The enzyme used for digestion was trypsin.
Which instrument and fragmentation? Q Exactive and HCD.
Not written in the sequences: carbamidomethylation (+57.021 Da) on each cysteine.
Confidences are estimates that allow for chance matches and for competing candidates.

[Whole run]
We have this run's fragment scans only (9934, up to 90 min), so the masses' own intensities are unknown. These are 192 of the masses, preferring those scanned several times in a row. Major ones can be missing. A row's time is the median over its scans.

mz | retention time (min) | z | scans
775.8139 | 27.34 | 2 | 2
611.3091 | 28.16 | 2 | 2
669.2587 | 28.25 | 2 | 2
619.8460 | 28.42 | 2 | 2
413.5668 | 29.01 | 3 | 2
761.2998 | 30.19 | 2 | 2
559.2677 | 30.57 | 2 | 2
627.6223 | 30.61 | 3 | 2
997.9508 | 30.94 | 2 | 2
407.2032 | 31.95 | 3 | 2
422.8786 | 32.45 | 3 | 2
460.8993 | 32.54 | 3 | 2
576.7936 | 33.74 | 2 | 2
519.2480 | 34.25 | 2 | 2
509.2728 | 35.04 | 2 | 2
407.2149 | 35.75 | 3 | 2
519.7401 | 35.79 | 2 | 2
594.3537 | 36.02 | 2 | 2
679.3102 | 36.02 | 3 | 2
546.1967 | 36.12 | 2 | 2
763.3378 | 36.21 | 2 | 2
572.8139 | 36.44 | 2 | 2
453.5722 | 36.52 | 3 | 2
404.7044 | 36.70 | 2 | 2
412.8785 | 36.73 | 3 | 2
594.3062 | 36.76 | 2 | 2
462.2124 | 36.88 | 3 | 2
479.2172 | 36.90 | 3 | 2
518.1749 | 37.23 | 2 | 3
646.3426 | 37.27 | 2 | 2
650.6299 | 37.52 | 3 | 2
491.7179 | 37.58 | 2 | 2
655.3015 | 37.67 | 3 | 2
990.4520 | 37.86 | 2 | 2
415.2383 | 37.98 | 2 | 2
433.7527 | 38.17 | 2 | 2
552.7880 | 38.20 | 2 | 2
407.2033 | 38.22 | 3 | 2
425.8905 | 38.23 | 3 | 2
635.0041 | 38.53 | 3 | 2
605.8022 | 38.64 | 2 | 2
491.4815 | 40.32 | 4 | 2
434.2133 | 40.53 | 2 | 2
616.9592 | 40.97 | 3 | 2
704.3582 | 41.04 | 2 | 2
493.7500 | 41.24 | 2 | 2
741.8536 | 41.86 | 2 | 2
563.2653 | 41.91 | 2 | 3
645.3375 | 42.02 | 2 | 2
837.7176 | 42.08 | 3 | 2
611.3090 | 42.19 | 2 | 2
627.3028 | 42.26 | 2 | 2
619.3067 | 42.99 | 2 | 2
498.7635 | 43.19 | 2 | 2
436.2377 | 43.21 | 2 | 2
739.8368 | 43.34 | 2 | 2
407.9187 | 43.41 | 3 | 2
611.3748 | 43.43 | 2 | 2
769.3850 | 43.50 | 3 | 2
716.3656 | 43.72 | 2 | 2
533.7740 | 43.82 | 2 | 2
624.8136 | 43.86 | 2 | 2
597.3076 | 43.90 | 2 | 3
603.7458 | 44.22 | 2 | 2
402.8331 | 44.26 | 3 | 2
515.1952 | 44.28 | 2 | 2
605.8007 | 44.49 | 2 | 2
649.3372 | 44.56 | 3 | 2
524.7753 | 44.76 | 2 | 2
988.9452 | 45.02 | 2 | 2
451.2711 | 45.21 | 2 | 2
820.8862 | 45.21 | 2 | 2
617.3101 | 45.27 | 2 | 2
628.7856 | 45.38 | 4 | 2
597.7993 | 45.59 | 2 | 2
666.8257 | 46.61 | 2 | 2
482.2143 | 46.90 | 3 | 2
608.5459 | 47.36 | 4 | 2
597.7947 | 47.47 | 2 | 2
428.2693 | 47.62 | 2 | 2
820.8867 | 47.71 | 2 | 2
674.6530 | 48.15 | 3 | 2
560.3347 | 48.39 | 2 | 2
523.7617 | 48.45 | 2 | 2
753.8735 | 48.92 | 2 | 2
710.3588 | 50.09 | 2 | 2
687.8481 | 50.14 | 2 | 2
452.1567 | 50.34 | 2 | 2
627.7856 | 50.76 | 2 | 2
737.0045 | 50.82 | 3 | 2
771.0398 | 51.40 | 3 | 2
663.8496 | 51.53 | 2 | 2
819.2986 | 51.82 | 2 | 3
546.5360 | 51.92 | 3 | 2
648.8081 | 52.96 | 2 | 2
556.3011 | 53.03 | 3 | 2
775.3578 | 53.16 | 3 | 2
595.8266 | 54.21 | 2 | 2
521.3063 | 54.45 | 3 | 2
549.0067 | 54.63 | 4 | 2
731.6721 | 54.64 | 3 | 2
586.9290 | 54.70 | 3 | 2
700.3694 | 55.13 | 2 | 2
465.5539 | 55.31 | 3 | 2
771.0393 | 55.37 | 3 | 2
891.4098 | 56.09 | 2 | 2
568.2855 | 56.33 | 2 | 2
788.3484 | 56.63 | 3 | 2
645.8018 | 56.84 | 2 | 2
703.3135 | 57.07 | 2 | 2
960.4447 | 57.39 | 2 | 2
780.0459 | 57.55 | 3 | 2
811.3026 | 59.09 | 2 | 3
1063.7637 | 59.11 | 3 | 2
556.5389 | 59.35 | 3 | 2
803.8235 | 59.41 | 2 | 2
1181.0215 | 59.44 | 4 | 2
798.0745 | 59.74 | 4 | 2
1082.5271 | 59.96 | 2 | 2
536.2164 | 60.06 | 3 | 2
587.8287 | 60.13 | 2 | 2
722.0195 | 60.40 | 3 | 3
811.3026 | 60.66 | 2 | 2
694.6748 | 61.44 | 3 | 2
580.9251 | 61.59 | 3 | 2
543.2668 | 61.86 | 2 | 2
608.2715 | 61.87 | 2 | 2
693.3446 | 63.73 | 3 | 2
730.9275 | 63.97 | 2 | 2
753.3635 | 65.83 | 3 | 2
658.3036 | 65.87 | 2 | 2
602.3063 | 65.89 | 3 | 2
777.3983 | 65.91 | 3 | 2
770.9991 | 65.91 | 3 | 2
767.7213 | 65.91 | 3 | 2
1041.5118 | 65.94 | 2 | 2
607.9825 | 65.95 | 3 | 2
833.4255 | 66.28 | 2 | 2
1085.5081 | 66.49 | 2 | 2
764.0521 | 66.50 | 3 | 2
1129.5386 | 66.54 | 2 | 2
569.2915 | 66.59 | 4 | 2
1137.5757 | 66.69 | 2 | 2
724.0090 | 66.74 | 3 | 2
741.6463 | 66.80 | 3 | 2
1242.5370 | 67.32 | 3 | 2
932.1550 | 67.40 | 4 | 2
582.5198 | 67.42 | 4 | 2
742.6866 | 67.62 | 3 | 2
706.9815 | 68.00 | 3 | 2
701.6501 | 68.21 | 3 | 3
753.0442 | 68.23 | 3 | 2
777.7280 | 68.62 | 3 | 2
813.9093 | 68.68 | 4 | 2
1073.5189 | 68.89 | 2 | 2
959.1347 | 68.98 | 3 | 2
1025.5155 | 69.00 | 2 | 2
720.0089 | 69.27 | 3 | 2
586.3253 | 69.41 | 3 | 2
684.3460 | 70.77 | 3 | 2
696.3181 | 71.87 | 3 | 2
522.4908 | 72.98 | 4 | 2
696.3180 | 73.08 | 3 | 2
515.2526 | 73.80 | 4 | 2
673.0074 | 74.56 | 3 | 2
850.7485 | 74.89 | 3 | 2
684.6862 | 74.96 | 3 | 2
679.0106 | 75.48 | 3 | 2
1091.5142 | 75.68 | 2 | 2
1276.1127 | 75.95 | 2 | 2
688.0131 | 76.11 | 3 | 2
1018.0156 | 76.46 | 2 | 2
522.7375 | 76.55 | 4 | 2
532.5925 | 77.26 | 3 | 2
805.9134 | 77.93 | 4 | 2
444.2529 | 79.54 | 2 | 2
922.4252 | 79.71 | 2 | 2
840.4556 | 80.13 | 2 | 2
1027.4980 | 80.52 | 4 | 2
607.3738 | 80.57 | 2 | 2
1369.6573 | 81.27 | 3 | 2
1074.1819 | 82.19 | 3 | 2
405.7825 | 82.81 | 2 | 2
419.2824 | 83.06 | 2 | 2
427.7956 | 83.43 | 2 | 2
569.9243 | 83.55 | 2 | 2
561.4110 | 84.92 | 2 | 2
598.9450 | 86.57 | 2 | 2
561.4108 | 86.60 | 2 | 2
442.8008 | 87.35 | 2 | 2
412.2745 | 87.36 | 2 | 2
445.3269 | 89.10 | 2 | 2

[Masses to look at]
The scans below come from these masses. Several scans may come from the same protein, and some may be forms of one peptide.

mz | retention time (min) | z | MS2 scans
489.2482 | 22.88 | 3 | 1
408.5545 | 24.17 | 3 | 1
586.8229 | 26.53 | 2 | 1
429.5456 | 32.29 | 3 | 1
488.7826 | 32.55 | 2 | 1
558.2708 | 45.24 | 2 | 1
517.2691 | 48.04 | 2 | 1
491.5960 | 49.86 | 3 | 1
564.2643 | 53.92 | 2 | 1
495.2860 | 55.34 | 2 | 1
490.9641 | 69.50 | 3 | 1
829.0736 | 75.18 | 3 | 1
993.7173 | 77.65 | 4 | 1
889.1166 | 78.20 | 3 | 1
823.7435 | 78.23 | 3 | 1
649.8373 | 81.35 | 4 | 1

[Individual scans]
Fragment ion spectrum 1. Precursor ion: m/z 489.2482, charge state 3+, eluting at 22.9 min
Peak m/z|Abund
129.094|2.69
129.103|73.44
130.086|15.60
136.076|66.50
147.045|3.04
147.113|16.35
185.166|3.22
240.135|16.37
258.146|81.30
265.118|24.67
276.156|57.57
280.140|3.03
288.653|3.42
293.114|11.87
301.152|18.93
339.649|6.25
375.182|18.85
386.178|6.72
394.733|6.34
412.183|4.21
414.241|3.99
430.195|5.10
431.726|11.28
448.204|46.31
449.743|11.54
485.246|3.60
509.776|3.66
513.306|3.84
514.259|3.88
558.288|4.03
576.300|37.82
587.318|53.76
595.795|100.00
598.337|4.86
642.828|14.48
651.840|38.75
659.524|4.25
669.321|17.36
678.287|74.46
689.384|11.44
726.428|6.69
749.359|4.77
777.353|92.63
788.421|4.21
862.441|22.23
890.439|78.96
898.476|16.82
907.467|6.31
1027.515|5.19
Candidate: YEGRGDVIKGDEK
Estimated confidence: almost certain, 99%
Also possible: none found
Peak labels: [(595.795, "b11(2+)"), (777.353, "b7"), (258.146, "y2-H2O"), (890.439, "b8"), (678.287, "b6"), (129.103, "y1-H2O"), (136.076, "immonium Y"), (276.156, "y2"), (587.318, "y11(2+)"), (448.204, "y4"), (651.840, "y12(2+)"), (576.300, "y5"), (265.118, "a2"), (862.441, "a8"), (301.152, "KGD internal"), (147.113, "y1"), (130.086, "y1-NH3"), (642.828, "y12-H2O(2+)"), (293.114, "b2"), (689.384, "y6"), (386.178, "GRGD internal"), (394.733, "y7(2+)"), (339.649, "b6(2+)"), (430.195, "y4-H2O"), (749.359, "a7"), (558.288, "y5-H2O"), (509.776, "b9(2+)"), (288.653, "y5(2+)"), (280.140, "y5-NH3(2+)")]

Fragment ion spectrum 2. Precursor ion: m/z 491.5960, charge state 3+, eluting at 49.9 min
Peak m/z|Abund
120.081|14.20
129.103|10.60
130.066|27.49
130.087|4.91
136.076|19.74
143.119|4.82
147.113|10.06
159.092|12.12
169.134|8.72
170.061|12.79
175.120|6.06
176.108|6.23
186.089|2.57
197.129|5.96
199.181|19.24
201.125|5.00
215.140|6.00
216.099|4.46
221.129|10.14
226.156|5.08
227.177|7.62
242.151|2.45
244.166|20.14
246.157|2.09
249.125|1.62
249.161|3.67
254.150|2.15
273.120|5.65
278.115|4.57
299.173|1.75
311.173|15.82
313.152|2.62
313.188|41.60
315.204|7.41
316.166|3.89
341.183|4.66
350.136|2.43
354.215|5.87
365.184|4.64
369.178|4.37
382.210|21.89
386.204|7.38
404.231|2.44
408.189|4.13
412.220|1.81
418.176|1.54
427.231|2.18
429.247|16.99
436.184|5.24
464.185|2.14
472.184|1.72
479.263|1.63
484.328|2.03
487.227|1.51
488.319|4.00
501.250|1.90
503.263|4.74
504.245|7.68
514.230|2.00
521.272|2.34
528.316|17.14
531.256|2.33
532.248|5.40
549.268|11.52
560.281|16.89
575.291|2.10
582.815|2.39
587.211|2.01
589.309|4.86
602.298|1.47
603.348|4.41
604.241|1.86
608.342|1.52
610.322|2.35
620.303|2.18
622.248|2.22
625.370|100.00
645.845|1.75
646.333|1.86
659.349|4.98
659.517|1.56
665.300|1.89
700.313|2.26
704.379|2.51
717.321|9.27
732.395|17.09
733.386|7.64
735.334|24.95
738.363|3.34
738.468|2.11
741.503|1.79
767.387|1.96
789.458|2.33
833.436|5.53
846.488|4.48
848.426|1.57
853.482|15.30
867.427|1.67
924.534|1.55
Candidate: IGTNYADLPVNAPK
Estimated confidence: highly likely, 95%
Also possible: none found
Peak labels: [(625.370, "y6"), (313.188, "y6(2+)"), (735.334, "b7"), (382.210, "PVNA internal"), (244.166, "y2"), (136.076, "immonium Y"), (528.316, "y5"), (429.247, "y4"), (311.173, "PVN internal"), (853.482, "y8"), (549.268, "b5"), (129.103, "y1-H2O"), (147.113, "y1"), (717.321, "b7-H2O"), (169.134, "PV-CO internal"), (315.204, "y3"), (386.204, "b4"), (197.129, "PV internal"), (273.120, "GTN internal"), (532.248, "b5-NH3"), (436.184, "GTNY internal"), (226.156, "y2-H2O"), (130.087, "y1-NH3"), (143.119, "a2"), (278.115, "NY internal"), (216.099, "TN internal"), (369.178, "b4-NH3"), (186.089, "NA internal"), (350.136, "YAD internal"), (521.272, "a5"), (531.256, "b5-H2O"), (620.303, "b6"), (254.150, "b3-H2O"), (412.220, "y4-NH3"), (479.263, "PVNAP internal"), (848.426, "b8"), (608.342, "y6-NH3"), (602.298, "b6-H2O")]

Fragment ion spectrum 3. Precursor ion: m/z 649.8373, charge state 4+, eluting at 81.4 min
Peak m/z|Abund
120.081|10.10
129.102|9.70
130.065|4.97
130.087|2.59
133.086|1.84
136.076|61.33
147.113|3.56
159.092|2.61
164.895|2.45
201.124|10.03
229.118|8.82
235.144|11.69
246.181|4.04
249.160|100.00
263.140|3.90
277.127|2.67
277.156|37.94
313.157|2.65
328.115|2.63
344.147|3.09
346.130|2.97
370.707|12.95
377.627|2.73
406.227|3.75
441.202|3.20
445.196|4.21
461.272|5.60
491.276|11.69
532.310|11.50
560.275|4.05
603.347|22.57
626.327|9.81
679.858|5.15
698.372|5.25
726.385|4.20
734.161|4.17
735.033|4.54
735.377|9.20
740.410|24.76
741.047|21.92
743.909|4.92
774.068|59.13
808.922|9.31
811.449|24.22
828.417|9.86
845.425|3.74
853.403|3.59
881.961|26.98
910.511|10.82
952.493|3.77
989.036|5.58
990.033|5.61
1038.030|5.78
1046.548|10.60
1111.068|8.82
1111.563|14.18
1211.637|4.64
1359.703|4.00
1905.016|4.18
Candidate: LYVEDTIFEKFTEAVAHAASQVK
Estimated confidence: almost certain, 99%
Also possible: none found
Peak labels: [(249.160, "a2"), (136.076, "immonium Y"), (774.068, "y21(3+)"), (277.156, "b2"), (881.961, "y16(2+)"), (740.410, "y7"), (811.449, "y8"), (603.347, "y6"), (741.047, "y20(3+)"), (1111.563, "y20(2+) M+1"), (370.707, "y7(2+)"), (235.144, "YV-CO internal"), (491.276, "y10(2+)"), (532.310, "y5"), (910.511, "y9"), (1046.548, "y19(2+)"), (120.081, "immonium F"), (201.124, "VE-CO internal"), (828.417, "y22(3+)"), (129.102, "y1-H2O"), (735.377, "b12-NH3(2+)"), (229.118, "VE internal"), (1111.068, "y20(2+)"), (1038.030, "y19-NH3(2+)"), (461.272, "y4"), (989.036, "y18(2+)"), (679.858, "y13(2+)"), (743.909, "y14(2+)"), (1211.637, "y12"), (445.196, "VEDT internal"), (246.181, "y2"), (263.140, "YV internal"), (406.227, "y8(2+)"), (147.113, "y1"), (344.147, "VED internal"), (130.087, "y1-NH3")]

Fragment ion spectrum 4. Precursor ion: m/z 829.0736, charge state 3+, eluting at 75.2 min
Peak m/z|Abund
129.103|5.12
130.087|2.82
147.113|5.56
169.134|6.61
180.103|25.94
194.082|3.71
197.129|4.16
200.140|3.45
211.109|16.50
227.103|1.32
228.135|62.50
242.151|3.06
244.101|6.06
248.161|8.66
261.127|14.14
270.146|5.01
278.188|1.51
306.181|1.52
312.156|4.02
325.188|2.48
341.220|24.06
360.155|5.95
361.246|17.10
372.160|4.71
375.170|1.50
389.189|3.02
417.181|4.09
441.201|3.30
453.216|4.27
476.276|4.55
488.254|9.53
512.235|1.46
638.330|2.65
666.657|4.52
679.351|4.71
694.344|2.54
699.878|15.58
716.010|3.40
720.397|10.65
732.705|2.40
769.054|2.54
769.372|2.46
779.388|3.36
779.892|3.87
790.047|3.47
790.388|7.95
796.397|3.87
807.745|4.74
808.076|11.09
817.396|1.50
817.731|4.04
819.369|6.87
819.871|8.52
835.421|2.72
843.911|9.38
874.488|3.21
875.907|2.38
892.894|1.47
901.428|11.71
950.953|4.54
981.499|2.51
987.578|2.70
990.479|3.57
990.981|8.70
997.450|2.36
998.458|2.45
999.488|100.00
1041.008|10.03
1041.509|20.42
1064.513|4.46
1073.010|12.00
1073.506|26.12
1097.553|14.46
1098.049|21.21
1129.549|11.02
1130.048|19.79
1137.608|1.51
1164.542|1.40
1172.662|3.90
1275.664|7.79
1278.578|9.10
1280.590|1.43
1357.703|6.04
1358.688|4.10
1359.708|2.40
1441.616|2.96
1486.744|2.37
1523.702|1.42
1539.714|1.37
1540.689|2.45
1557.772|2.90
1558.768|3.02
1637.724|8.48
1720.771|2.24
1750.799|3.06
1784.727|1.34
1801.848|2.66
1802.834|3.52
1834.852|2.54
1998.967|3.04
Candidate: VQIM[Oxidation]PVDEAEGYRFNPFDLTK
Estimated confidence: almost certain, 99%
Also possible: none found
Peak labels: [(999.488, "b9"), (228.135, "b2"), (1073.506, "y18(2+) M+1"), (341.220, "b3"), (1098.049, "y19-CH4SO(2+) M+1"), (1041.509, "y18-CH4SO(2+) M+1"), (1130.048, "y19(2+) M+1"), (361.246, "y3"), (211.109, "b2-NH3"), (1097.553, "y19-CH4SO(2+)"), (261.127, "IM[Oxidation] internal"), (1073.010, "y18(2+)"), (901.428, "y15(2+)"), (808.076, "parent-CH4SO(3+) M+1"), (1129.549, "y19(2+)"), (720.397, "y6"), (1041.008, "y18-CH4SO(2+)"), (488.254, "b4"), (843.911, "y14(2+)"), (990.981, "y17-NH3(2+)"), (248.161, "y2"), (169.134, "PV-CO internal"), (1357.703, "y11"), (360.155, "PFD internal"), (147.113, "y1"), (129.103, "y1-H2O"), (807.745, "parent-CH4SO(3+)"), (679.351, "y11(2+)"), (476.276, "y4"), (950.953, "y16(2+)"), (197.129, "PV internal"), (312.156, "PVD internal"), (779.892, "y13(2+) M+1"), (990.479, "y17-H2O(2+)"), (200.140, "a2"), (779.388, "y13(2+)"), (441.201, "PVDE internal"), (242.151, "QI internal"), (1558.768, "y13 M+1"), (389.189, "QIM[Oxidation] internal"), (1557.772, "y13"), (130.087, "y1-NH3"), (1801.848, "y15"), (981.499, "y8"), (1486.744, "y12"), (1137.608, "y9"), (512.235, "PVDEA internal")]

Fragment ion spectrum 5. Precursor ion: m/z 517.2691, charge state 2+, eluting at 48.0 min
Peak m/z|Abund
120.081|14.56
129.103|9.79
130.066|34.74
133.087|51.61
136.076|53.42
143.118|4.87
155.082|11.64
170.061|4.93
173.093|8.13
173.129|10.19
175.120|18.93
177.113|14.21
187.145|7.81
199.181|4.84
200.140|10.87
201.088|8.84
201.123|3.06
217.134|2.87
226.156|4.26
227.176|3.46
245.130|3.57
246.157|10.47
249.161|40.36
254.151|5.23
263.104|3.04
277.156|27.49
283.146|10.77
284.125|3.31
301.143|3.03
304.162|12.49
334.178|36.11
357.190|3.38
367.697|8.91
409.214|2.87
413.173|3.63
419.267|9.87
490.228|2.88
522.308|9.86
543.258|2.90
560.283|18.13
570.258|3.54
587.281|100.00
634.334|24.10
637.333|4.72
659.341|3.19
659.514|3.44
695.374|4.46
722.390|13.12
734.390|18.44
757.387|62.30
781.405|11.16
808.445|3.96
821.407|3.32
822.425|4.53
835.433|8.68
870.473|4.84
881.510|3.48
Candidate: YLGIPGEER
Estimated confidence: almost certain, 99%
Also possible: none found
Peak labels: [(587.281, "y5"), (757.387, "y7"), (136.076, "immonium Y"), (249.161, "a2"), (334.178, "b3"), (277.156, "b2"), (175.120, "y1"), (304.162, "y2"), (155.082, "PG internal"), (870.473, "y8"), (570.258, "y5-NH3"), (284.125, "PGE internal"), (490.228, "y4")]
Apparently also in the isolation window: AETPDFSIR/2 at m/z 518.26, with b2 201.088, y4 522.308, y5 637.333, y6 734.390, y7 835.433

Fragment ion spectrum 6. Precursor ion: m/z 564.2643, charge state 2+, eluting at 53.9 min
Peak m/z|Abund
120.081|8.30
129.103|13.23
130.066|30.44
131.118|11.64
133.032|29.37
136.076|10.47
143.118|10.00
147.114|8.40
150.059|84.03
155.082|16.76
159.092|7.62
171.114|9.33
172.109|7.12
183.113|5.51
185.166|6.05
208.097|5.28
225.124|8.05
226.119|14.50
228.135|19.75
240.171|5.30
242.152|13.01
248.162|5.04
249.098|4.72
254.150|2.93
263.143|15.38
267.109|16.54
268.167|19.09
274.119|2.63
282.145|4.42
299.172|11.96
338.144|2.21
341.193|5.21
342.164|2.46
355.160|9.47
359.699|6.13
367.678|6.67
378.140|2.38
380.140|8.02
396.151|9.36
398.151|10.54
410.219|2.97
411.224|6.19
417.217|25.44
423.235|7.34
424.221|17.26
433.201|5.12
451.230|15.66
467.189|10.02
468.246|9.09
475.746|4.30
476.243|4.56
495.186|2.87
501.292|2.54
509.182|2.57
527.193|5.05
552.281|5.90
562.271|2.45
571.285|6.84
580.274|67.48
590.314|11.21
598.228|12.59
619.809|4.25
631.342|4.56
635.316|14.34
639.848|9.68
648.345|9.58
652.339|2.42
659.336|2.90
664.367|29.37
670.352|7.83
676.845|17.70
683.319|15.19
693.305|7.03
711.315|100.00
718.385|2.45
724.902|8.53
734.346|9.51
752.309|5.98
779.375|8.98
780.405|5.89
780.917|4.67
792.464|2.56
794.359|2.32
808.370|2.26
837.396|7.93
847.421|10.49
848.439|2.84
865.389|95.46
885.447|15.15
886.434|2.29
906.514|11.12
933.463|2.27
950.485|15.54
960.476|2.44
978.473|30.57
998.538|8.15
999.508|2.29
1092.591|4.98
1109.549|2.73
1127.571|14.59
Candidate: LAEHEMPGLM
Estimated confidence: almost certain, 99%
Also possible: none found
Peak labels: [(711.315, "b6"), (865.389, "b8"), (150.059, "y1"), (580.274, "b5"), (978.473, "b9"), (417.217, "y4"), (268.167, "PGL internal"), (451.230, "b4"), (950.485, "a9"), (263.143, "y2"), (683.319, "a6"), (398.151, "HEM internal"), (467.189, "AEHE internal"), (396.151, "EHE internal"), (380.140, "HEM-H2O internal"), (837.396, "a8"), (423.235, "a4"), (693.305, "b6-H2O"), (552.281, "a5"), (433.201, "b8(2+)"), (527.193, "EHEM internal"), (378.140, "EHE-H2O internal"), (808.370, "b7"), (338.144, "AEH internal")]

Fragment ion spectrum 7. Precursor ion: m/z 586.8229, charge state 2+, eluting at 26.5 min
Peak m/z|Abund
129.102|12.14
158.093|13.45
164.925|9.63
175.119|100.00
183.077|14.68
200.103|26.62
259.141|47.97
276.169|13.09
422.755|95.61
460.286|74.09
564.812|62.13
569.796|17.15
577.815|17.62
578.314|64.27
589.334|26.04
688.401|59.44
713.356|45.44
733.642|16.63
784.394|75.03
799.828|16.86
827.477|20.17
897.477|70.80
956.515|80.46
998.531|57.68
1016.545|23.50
Candidate: AQERVEAITR
Estimated confidence: almost certain, 99%
Also possible: none found
Peak labels: [(175.119, "y1"), (422.755, "y7(2+)"), (956.515, "y8-NH3"), (784.394, "b7"), (460.286, "y4"), (897.477, "b8"), (578.314, "parent-NH3(2+)"), (688.401, "y6"), (998.531, "b9"), (259.141, "y2-NH3"), (713.356, "b6"), (200.103, "b2"), (589.334, "y5"), (827.477, "y7-NH3"), (577.815, "parent-H2O(2+)"), (183.077, "b2-NH3"), (158.093, "y1-NH3"), (276.169, "y2")]

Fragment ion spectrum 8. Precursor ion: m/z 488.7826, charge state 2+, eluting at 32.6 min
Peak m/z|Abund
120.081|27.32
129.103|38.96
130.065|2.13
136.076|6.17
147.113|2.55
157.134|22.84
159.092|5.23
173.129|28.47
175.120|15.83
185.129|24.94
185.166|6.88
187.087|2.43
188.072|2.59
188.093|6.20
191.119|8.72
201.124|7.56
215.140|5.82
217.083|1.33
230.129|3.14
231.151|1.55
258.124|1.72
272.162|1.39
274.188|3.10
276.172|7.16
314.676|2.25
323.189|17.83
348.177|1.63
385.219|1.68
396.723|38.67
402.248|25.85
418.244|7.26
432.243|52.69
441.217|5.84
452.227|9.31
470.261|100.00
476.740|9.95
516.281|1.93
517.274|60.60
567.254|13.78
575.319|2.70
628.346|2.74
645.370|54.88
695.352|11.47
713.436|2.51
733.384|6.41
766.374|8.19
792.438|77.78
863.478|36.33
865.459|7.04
Candidate: IAFKDQVR
Estimated confidence: almost certain, 99%
Also possible: none found
Peak labels: [(792.438, "y6"), (517.274, "y4"), (645.370, "y5"), (432.243, "y7(2+)"), (396.723, "y6(2+)"), (863.478, "y7"), (120.081, "immonium F"), (402.248, "y3"), (185.129, "b2"), (157.134, "a2"), (323.189, "y5(2+)"), (175.120, "y1"), (276.172, "FK internal"), (274.188, "y2"), (628.346, "y5-NH3"), (575.319, "b5"), (314.676, "y5-NH3(2+)"), (385.219, "y3-NH3")]

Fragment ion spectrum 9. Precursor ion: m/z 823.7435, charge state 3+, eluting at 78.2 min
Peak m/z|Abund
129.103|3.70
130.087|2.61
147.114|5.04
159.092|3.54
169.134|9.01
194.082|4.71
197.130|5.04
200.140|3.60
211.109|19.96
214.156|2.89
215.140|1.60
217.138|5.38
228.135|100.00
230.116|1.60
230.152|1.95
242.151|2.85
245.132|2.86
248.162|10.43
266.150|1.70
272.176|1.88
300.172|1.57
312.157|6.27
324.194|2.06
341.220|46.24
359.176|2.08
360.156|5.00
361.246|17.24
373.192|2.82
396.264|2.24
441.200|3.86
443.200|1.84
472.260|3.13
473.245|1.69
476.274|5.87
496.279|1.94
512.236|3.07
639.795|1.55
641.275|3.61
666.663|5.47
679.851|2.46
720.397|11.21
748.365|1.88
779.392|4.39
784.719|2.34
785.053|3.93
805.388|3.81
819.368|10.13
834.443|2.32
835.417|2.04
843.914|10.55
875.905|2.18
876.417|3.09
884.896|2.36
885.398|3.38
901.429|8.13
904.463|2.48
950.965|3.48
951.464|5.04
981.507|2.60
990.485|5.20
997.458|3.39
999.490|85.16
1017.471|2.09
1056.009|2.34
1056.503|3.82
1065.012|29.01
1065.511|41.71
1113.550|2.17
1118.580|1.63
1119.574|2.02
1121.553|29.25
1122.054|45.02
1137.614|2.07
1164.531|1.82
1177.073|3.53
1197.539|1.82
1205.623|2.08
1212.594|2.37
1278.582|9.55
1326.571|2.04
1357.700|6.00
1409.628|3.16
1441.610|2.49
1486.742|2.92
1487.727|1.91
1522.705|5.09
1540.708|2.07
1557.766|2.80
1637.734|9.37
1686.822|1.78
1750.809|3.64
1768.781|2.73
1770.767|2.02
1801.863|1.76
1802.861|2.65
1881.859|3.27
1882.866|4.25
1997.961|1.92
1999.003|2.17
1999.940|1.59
Against scan 4, this peptide measures about 15.99 Da lighter. Recurring here: scan 4's y11, y12, y13, y13(2+), y14(2+), y15, y15(2+) and y16(2+). Moved by the same mass, divided by the ion's charge: that scan's b4 to 472.260, y18(2+) to 1065.012, y19(2+) to 1121.553.
Candidate: VQIMPVDEAEGYRFNPFDLTK
Estimated confidence: almost certain, 99%
Also possible: none found
Peak labels: [(228.135, "b2"), (999.490, "y17(2+)"), (341.220, "b3"), (1122.054, "y19(2+) M+1"), (1065.511, "y18(2+) M+1"), (1121.553, "y19(2+)"), (1065.012, "y18(2+)"), (211.109, "b2-NH3"), (361.246, "y3"), (720.397, "y6"), (843.914, "y14(2+)"), (248.162, "y2"), (169.134, "PV-CO internal"), (901.429, "y15(2+)"), (312.157, "PVD internal"), (1357.700, "y11"), (476.274, "y4"), (217.138, "IM-CO internal"), (990.485, "y17-H2O(2+)"), (197.130, "PV internal"), (951.464, "y16(2+) M+1"), (147.114, "y1"), (360.156, "PFD internal"), (779.392, "y13(2+)"), (441.200, "PVDE internal"), (1056.503, "y18-NH3(2+)"), (129.103, "y1-H2O"), (200.140, "a2"), (1177.073, "y20-NH3(2+)"), (950.965, "y16(2+)"), (472.260, "b4"), (512.236, "PVDEA internal"), (1486.742, "y12"), (214.156, "QI-CO internal"), (245.132, "IM internal"), (242.151, "QI internal"), (373.192, "QIM internal"), (1557.766, "y13"), (1802.861, "y15 M+1"), (130.087, "y1-NH3"), (981.507, "y8"), (1056.009, "y18-H2O(2+)"), (834.443, "y7"), (359.176, "FNP internal"), (1137.614, "y9"), (324.194, "b3-NH3"), (230.152, "y2-H2O"), (1997.961, "y17"), (443.200, "MPVD internal"), (1686.822, "y14"), (1801.863, "y15"), (473.245, "PFDL internal"), (215.140, "LT internal")]

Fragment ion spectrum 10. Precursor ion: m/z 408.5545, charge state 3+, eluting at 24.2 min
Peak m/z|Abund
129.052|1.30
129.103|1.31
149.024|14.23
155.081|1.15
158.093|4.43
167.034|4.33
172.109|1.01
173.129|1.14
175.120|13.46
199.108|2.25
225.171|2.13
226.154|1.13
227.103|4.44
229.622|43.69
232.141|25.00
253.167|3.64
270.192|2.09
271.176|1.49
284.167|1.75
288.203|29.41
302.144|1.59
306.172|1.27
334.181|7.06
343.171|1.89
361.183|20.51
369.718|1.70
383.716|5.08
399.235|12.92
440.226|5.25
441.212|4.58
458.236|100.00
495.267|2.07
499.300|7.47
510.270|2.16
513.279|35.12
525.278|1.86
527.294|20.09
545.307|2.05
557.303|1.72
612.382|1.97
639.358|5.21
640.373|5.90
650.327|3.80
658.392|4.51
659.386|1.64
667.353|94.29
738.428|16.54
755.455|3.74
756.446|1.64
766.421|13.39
Candidate: IRQDPGVPEGR
Estimated confidence: almost certain, 99%
Also possible: none found
Peak labels: [(458.236, "y4"), (667.353, "b6"), (229.622, "y4(2+)"), (513.279, "b4"), (232.141, "y2"), (361.183, "y3"), (738.428, "a7"), (175.120, "y1"), (766.421, "b7"), (334.181, "b6(2+)"), (440.226, "y4-H2O"), (639.358, "a6"), (383.716, "b7(2+)"), (441.212, "y4-NH3"), (227.103, "PE internal"), (158.093, "y1-NH3"), (650.327, "b6-NH3"), (253.167, "b2-NH3"), (199.108, "PE-CO internal"), (270.192, "b2"), (495.267, "b4-H2O"), (343.171, "y3-H2O"), (525.278, "b10(2+)"), (557.303, "y5"), (155.081, "PG internal")]

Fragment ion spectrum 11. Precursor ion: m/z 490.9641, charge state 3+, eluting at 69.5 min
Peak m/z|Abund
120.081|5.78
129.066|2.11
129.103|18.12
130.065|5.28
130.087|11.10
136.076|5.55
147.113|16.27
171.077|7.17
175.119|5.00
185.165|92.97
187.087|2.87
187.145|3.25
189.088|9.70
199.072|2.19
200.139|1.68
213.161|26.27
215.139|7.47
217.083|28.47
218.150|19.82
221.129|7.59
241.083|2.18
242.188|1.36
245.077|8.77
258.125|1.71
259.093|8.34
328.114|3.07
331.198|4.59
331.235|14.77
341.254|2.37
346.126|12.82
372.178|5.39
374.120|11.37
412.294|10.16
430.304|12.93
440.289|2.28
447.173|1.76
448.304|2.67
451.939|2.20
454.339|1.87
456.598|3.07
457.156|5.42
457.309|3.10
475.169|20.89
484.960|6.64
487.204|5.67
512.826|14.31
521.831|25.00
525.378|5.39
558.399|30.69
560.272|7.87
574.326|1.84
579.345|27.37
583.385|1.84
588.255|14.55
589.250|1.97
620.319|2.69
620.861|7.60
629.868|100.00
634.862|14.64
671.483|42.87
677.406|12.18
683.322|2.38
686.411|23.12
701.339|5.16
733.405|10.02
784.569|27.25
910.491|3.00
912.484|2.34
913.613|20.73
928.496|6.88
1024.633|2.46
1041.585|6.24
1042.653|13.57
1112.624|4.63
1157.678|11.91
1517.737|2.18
Candidate: VLTDEEIIKVLAK
Estimated confidence: almost certain, 99%
Also possible: none found
Peak labels: [(629.868, "y11(2+)"), (185.165, "a2"), (671.483, "y6"), (558.399, "y5"), (217.083, "TD internal"), (579.345, "y10(2+)"), (784.569, "y7"), (213.161, "b2"), (521.831, "y9(2+)"), (686.411, "y12(2+)"), (475.169, "TDEE internal"), (913.613, "y8"), (218.150, "y2"), (129.103, "y1-H2O"), (147.113, "y1"), (331.235, "y3"), (512.826, "y9-H2O(2+)"), (1042.653, "y9"), (430.304, "y4"), (346.126, "TDE internal"), (677.406, "y12-H2O(2+)"), (1157.678, "y10"), (374.120, "DEE internal"), (130.087, "y1-NH3"), (412.294, "y4-H2O"), (189.088, "TD-CO internal"), (245.077, "DE internal"), (259.093, "EE internal"), (620.861, "y11-H2O(2+)"), (215.139, "LT internal"), (484.960, "parent-H2O(3+)"), (1041.585, "b9"), (487.204, "DEEI internal"), (372.178, "EEI internal"), (187.145, "LT-CO internal"), (457.309, "y8(2+)"), (328.114, "TDE-H2O internal"), (448.304, "y8-H2O(2+)"), (341.254, "IKV internal"), (199.072, "TD-H2O internal"), (241.083, "EE-H2O internal"), (454.339, "IIKV internal"), (200.139, "y2-H2O"), (242.188, "IK internal")]

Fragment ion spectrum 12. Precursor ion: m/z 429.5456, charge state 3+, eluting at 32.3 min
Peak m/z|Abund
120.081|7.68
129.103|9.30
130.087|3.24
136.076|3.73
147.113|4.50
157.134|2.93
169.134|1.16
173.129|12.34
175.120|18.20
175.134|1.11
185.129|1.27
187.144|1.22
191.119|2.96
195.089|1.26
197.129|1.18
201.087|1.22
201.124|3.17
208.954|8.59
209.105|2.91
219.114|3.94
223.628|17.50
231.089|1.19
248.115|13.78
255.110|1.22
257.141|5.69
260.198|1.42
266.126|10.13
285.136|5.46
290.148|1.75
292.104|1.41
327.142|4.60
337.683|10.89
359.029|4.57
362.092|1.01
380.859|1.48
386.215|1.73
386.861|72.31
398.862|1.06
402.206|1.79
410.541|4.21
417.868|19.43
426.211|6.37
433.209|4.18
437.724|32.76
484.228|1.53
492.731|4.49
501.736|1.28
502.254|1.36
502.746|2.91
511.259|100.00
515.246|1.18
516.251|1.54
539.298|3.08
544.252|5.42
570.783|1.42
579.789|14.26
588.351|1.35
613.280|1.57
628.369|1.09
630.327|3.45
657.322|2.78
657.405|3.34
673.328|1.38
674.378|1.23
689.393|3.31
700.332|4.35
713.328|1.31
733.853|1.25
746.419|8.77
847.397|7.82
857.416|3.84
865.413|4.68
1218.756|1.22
Candidate: GAHFAELDRDR
Estimated confidence: almost certain, 99%
Also possible: none found
Peak labels: [(511.259, "y8(2+)"), (386.861, "y9(3+)"), (437.724, "y7(2+)"), (175.120, "y1"), (223.628, "y3(2+)"), (579.789, "y9(2+)"), (248.115, "b3-H2O"), (337.683, "y5(2+)"), (266.126, "b3"), (120.081, "immonium F"), (257.141, "HF-CO internal"), (285.136, "HF internal"), (544.252, "y4-NH3"), (410.541, "y10(3+)"), (219.114, "FA internal"), (857.416, "y7-NH3"), (191.119, "FA-CO internal"), (209.105, "AH internal"), (502.746, "y8-NH3(2+)"), (402.206, "y6(2+)"), (290.148, "y2"), (613.280, "b6"), (484.228, "b5"), (570.783, "y9-H2O(2+)"), (502.254, "y8-H2O(2+)"), (201.087, "AE internal")]

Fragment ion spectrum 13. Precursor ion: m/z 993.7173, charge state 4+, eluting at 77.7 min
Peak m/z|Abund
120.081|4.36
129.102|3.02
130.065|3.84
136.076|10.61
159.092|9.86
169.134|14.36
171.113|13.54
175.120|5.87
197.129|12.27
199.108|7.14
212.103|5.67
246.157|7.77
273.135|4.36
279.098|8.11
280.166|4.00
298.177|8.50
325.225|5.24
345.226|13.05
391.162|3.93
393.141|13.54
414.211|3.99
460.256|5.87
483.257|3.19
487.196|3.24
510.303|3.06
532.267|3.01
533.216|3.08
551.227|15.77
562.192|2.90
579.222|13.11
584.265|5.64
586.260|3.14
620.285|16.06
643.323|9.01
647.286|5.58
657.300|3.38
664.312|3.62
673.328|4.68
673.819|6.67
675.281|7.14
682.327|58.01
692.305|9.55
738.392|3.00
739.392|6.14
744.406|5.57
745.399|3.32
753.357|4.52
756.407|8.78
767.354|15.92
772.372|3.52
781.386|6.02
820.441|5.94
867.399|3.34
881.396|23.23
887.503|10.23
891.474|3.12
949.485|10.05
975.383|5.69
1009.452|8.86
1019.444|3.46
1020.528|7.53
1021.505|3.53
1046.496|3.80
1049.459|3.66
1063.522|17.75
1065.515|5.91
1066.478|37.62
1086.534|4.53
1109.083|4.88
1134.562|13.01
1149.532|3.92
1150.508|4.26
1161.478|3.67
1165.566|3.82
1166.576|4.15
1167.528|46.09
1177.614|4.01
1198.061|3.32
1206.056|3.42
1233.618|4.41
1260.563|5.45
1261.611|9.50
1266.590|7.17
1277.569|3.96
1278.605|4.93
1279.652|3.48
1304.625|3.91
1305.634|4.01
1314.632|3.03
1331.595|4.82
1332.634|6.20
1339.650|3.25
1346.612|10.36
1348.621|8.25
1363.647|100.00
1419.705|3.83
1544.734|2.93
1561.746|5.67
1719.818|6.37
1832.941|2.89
Candidate: YDNWIGNEWVAPVKGQYFENPTPVTGQNFCDVAR
Estimated confidence: almost certain, 99%
Also possible: none found
Peak labels: [(1363.647, "y12"), (682.327, "y12(2+)"), (1167.528, "y10"), (1066.478, "y9"), (881.396, "y7"), (620.285, "y5"), (767.354, "y6"), (551.227, "a4"), (169.134, "PV-CO internal"), (171.113, "IG internal"), (393.141, "b3"), (579.222, "b4"), (345.226, "y3"), (197.129, "PV internal"), (136.076, "immonium Y"), (1346.612, "y12-NH3"), (159.092, "immonium W"), (692.305, "b5"), (1009.452, "y8"), (298.177, "TPV internal"), (279.098, "b2"), (246.157, "y2"), (1266.590, "y11"), (199.108, "PT internal"), (675.281, "b5-NH3"), (673.819, "y12-NH3(2+)"), (781.386, "y14(2+)"), (175.120, "y1"), (460.256, "y4"), (975.383, "b8-NH3"), (212.103, "NP internal"), (1561.746, "y14"), (584.265, "y10(2+)"), (325.225, "PVK internal"), (673.328, "y12-H2O(2+)"), (120.081, "immonium F"), (280.166, "TPV-H2O internal"), (1277.569, "b10"), (391.162, "FEN internal"), (1161.478, "b9-NH3"), (1049.459, "y9-NH3"), (664.312, "a5"), (772.372, "y14-H2O(2+)"), (1206.056, "b20(2+)"), (1339.650, "y24-NH3(2+)"), (487.196, "GNEW internal"), (483.257, "PVTGQ internal"), (510.303, "PVKGQ internal"), (1544.734, "b13"), (562.192, "b4-NH3")]

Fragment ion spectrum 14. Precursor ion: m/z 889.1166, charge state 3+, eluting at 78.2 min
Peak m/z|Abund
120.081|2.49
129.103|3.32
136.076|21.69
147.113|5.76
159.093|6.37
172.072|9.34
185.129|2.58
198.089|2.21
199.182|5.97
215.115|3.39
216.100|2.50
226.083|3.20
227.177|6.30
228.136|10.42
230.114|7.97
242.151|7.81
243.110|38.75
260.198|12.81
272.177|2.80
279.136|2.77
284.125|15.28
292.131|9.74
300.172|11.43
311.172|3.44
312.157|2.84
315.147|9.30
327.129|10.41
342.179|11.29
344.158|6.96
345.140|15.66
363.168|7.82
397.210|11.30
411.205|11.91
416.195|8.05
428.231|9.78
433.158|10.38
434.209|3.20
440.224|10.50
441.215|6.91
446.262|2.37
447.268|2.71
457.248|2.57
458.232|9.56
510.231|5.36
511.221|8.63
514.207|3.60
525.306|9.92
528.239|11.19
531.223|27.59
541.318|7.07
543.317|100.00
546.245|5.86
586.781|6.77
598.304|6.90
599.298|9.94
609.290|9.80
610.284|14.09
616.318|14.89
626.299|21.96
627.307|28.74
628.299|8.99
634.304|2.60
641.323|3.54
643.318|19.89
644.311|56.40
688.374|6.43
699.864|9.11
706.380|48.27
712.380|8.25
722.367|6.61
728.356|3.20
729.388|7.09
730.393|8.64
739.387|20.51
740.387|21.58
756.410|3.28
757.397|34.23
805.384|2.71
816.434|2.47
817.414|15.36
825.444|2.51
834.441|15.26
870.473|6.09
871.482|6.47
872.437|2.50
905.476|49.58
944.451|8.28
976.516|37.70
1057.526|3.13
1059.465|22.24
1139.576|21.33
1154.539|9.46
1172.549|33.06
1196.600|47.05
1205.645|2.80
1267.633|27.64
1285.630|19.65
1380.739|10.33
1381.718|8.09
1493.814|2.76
Candidate: NGAVDAVTTDDIILAGYAAQYPGELK
Estimated confidence: almost certain, 99%
Also possible: none found
Peak labels: [(543.317, "y5"), (905.476, "y8"), (706.380, "y6"), (1196.600, "y11"), (243.110, "b3"), (976.516, "y9"), (1172.549, "b12"), (627.307, "b7"), (1267.633, "y12"), (1059.465, "b11"), (136.076, "immonium Y"), (1139.576, "y10"), (1285.630, "b13"), (817.414, "y7-NH3"), (284.125, "PGE internal"), (834.441, "y7"), (610.284, "b7-NH3"), (260.198, "y2"), (397.210, "PGEL internal"), (342.179, "b4"), (528.239, "b6"), (228.136, "GAV internal"), (433.158, "TTDD internal"), (525.306, "y5-H2O"), (292.131, "QY internal"), (1154.539, "b12-H2O"), (172.072, "b2"), (511.221, "b6-NH3"), (363.168, "AQY internal"), (242.151, "LAG internal"), (688.374, "y6-H2O"), (227.177, "II internal"), (199.182, "II-CO internal"), (147.113, "y1"), (510.231, "b6-H2O"), (215.115, "a3"), (129.103, "y1-H2O"), (226.083, "b3-NH3"), (434.209, "YAAQ internal"), (728.356, "b8"), (1493.814, "y14"), (185.129, "LA internal"), (816.434, "y7-H2O"), (446.262, "y4")]

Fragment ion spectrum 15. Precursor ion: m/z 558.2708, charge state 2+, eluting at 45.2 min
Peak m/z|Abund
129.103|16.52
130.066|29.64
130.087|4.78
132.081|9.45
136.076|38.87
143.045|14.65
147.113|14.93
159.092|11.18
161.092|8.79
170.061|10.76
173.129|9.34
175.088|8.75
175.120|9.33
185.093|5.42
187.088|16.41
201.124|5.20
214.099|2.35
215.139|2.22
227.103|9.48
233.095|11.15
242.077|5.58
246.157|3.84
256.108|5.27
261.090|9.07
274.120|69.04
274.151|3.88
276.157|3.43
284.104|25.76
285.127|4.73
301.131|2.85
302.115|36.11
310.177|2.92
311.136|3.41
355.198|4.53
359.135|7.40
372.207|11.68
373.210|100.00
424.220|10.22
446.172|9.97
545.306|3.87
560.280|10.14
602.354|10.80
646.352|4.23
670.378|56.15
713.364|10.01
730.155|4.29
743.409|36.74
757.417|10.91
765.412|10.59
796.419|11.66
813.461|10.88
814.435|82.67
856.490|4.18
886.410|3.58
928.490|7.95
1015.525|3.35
Candidate: DWGSPSIPEK
Estimated confidence: almost certain, 99%
Also possible: none found
Peak labels: [(373.210, "y3"), (814.435, "y8"), (274.120, "a2"), (670.378, "y6"), (302.115, "b2"), (284.104, "b2-H2O"), (129.103, "y1-H2O"), (147.113, "y1"), (796.419, "y8-H2O"), (159.092, "immonium W"), (757.417, "y7"), (446.172, "b4"), (227.103, "PE internal"), (173.129, "SI-CO internal"), (359.135, "b3"), (185.093, "SP internal"), (201.124, "SI internal"), (130.087, "y1-NH3"), (355.198, "y3-H2O"), (276.157, "y2")]

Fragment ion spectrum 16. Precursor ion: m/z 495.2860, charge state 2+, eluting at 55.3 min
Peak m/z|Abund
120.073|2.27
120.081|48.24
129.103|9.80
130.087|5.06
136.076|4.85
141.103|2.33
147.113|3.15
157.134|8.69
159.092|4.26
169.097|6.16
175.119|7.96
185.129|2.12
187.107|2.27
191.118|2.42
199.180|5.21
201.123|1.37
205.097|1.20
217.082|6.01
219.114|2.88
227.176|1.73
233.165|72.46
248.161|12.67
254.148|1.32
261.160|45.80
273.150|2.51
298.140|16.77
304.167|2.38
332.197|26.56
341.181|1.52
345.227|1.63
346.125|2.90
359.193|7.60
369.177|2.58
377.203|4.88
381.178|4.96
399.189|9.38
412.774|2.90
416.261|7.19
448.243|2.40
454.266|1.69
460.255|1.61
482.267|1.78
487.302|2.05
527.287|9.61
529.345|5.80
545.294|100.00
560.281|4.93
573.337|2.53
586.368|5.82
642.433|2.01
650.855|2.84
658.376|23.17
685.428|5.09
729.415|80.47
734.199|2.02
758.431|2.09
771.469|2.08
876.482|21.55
Candidate: LFALPAETK
Estimated confidence: almost certain, 99%
Also possible: none found
Peak labels: [(545.294, "y5"), (729.415, "y7"), (233.165, "a2"), (120.081, "immonium F"), (261.160, "b2"), (332.197, "b3"), (658.376, "y6"), (876.482, "y8"), (298.140, "PAE internal"), (248.161, "y2"), (129.103, "y1-H2O"), (527.287, "y5-H2O"), (399.189, "PAET internal"), (157.134, "AL-CO internal"), (359.193, "y3-H2O"), (169.097, "PA internal"), (130.087, "y1-NH3"), (377.203, "y3"), (147.113, "y1"), (219.114, "FA internal"), (273.150, "y5(2+)"), (191.118, "FA-CO internal"), (448.243, "y4"), (141.103, "PA-CO internal"), (185.129, "AL internal")]

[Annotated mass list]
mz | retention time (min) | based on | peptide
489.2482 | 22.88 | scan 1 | YEGRGDVIKGDEK
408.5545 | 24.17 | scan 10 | IRQDPGVPEGR
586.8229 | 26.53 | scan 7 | AQERVEAITR
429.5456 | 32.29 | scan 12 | GAHFAELDRDR
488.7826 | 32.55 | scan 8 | IAFKDQVR
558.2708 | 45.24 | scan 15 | DWGSPSIPEK
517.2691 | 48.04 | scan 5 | YLGIPGEER
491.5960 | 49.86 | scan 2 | IGTNYADLPVNAPK
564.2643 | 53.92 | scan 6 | LAEHEMPGLM
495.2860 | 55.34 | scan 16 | LFALPAETK
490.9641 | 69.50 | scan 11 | VLTDEEIIKVLAK
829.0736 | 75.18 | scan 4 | VQIM[Oxidation]PVDEAEGYRFNPFDLTK
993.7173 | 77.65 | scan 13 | YDNWIGNEWVAPVKGQYFENPTPVTGQNFCDVAR
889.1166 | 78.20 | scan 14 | NGAVDAVTTDDIILAGYAAQYPGELK
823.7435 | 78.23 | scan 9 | VQIMPVDEAEGYRFNPFDLTK
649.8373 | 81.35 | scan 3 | LYVEDTIFEKFTEAVAHAASQVK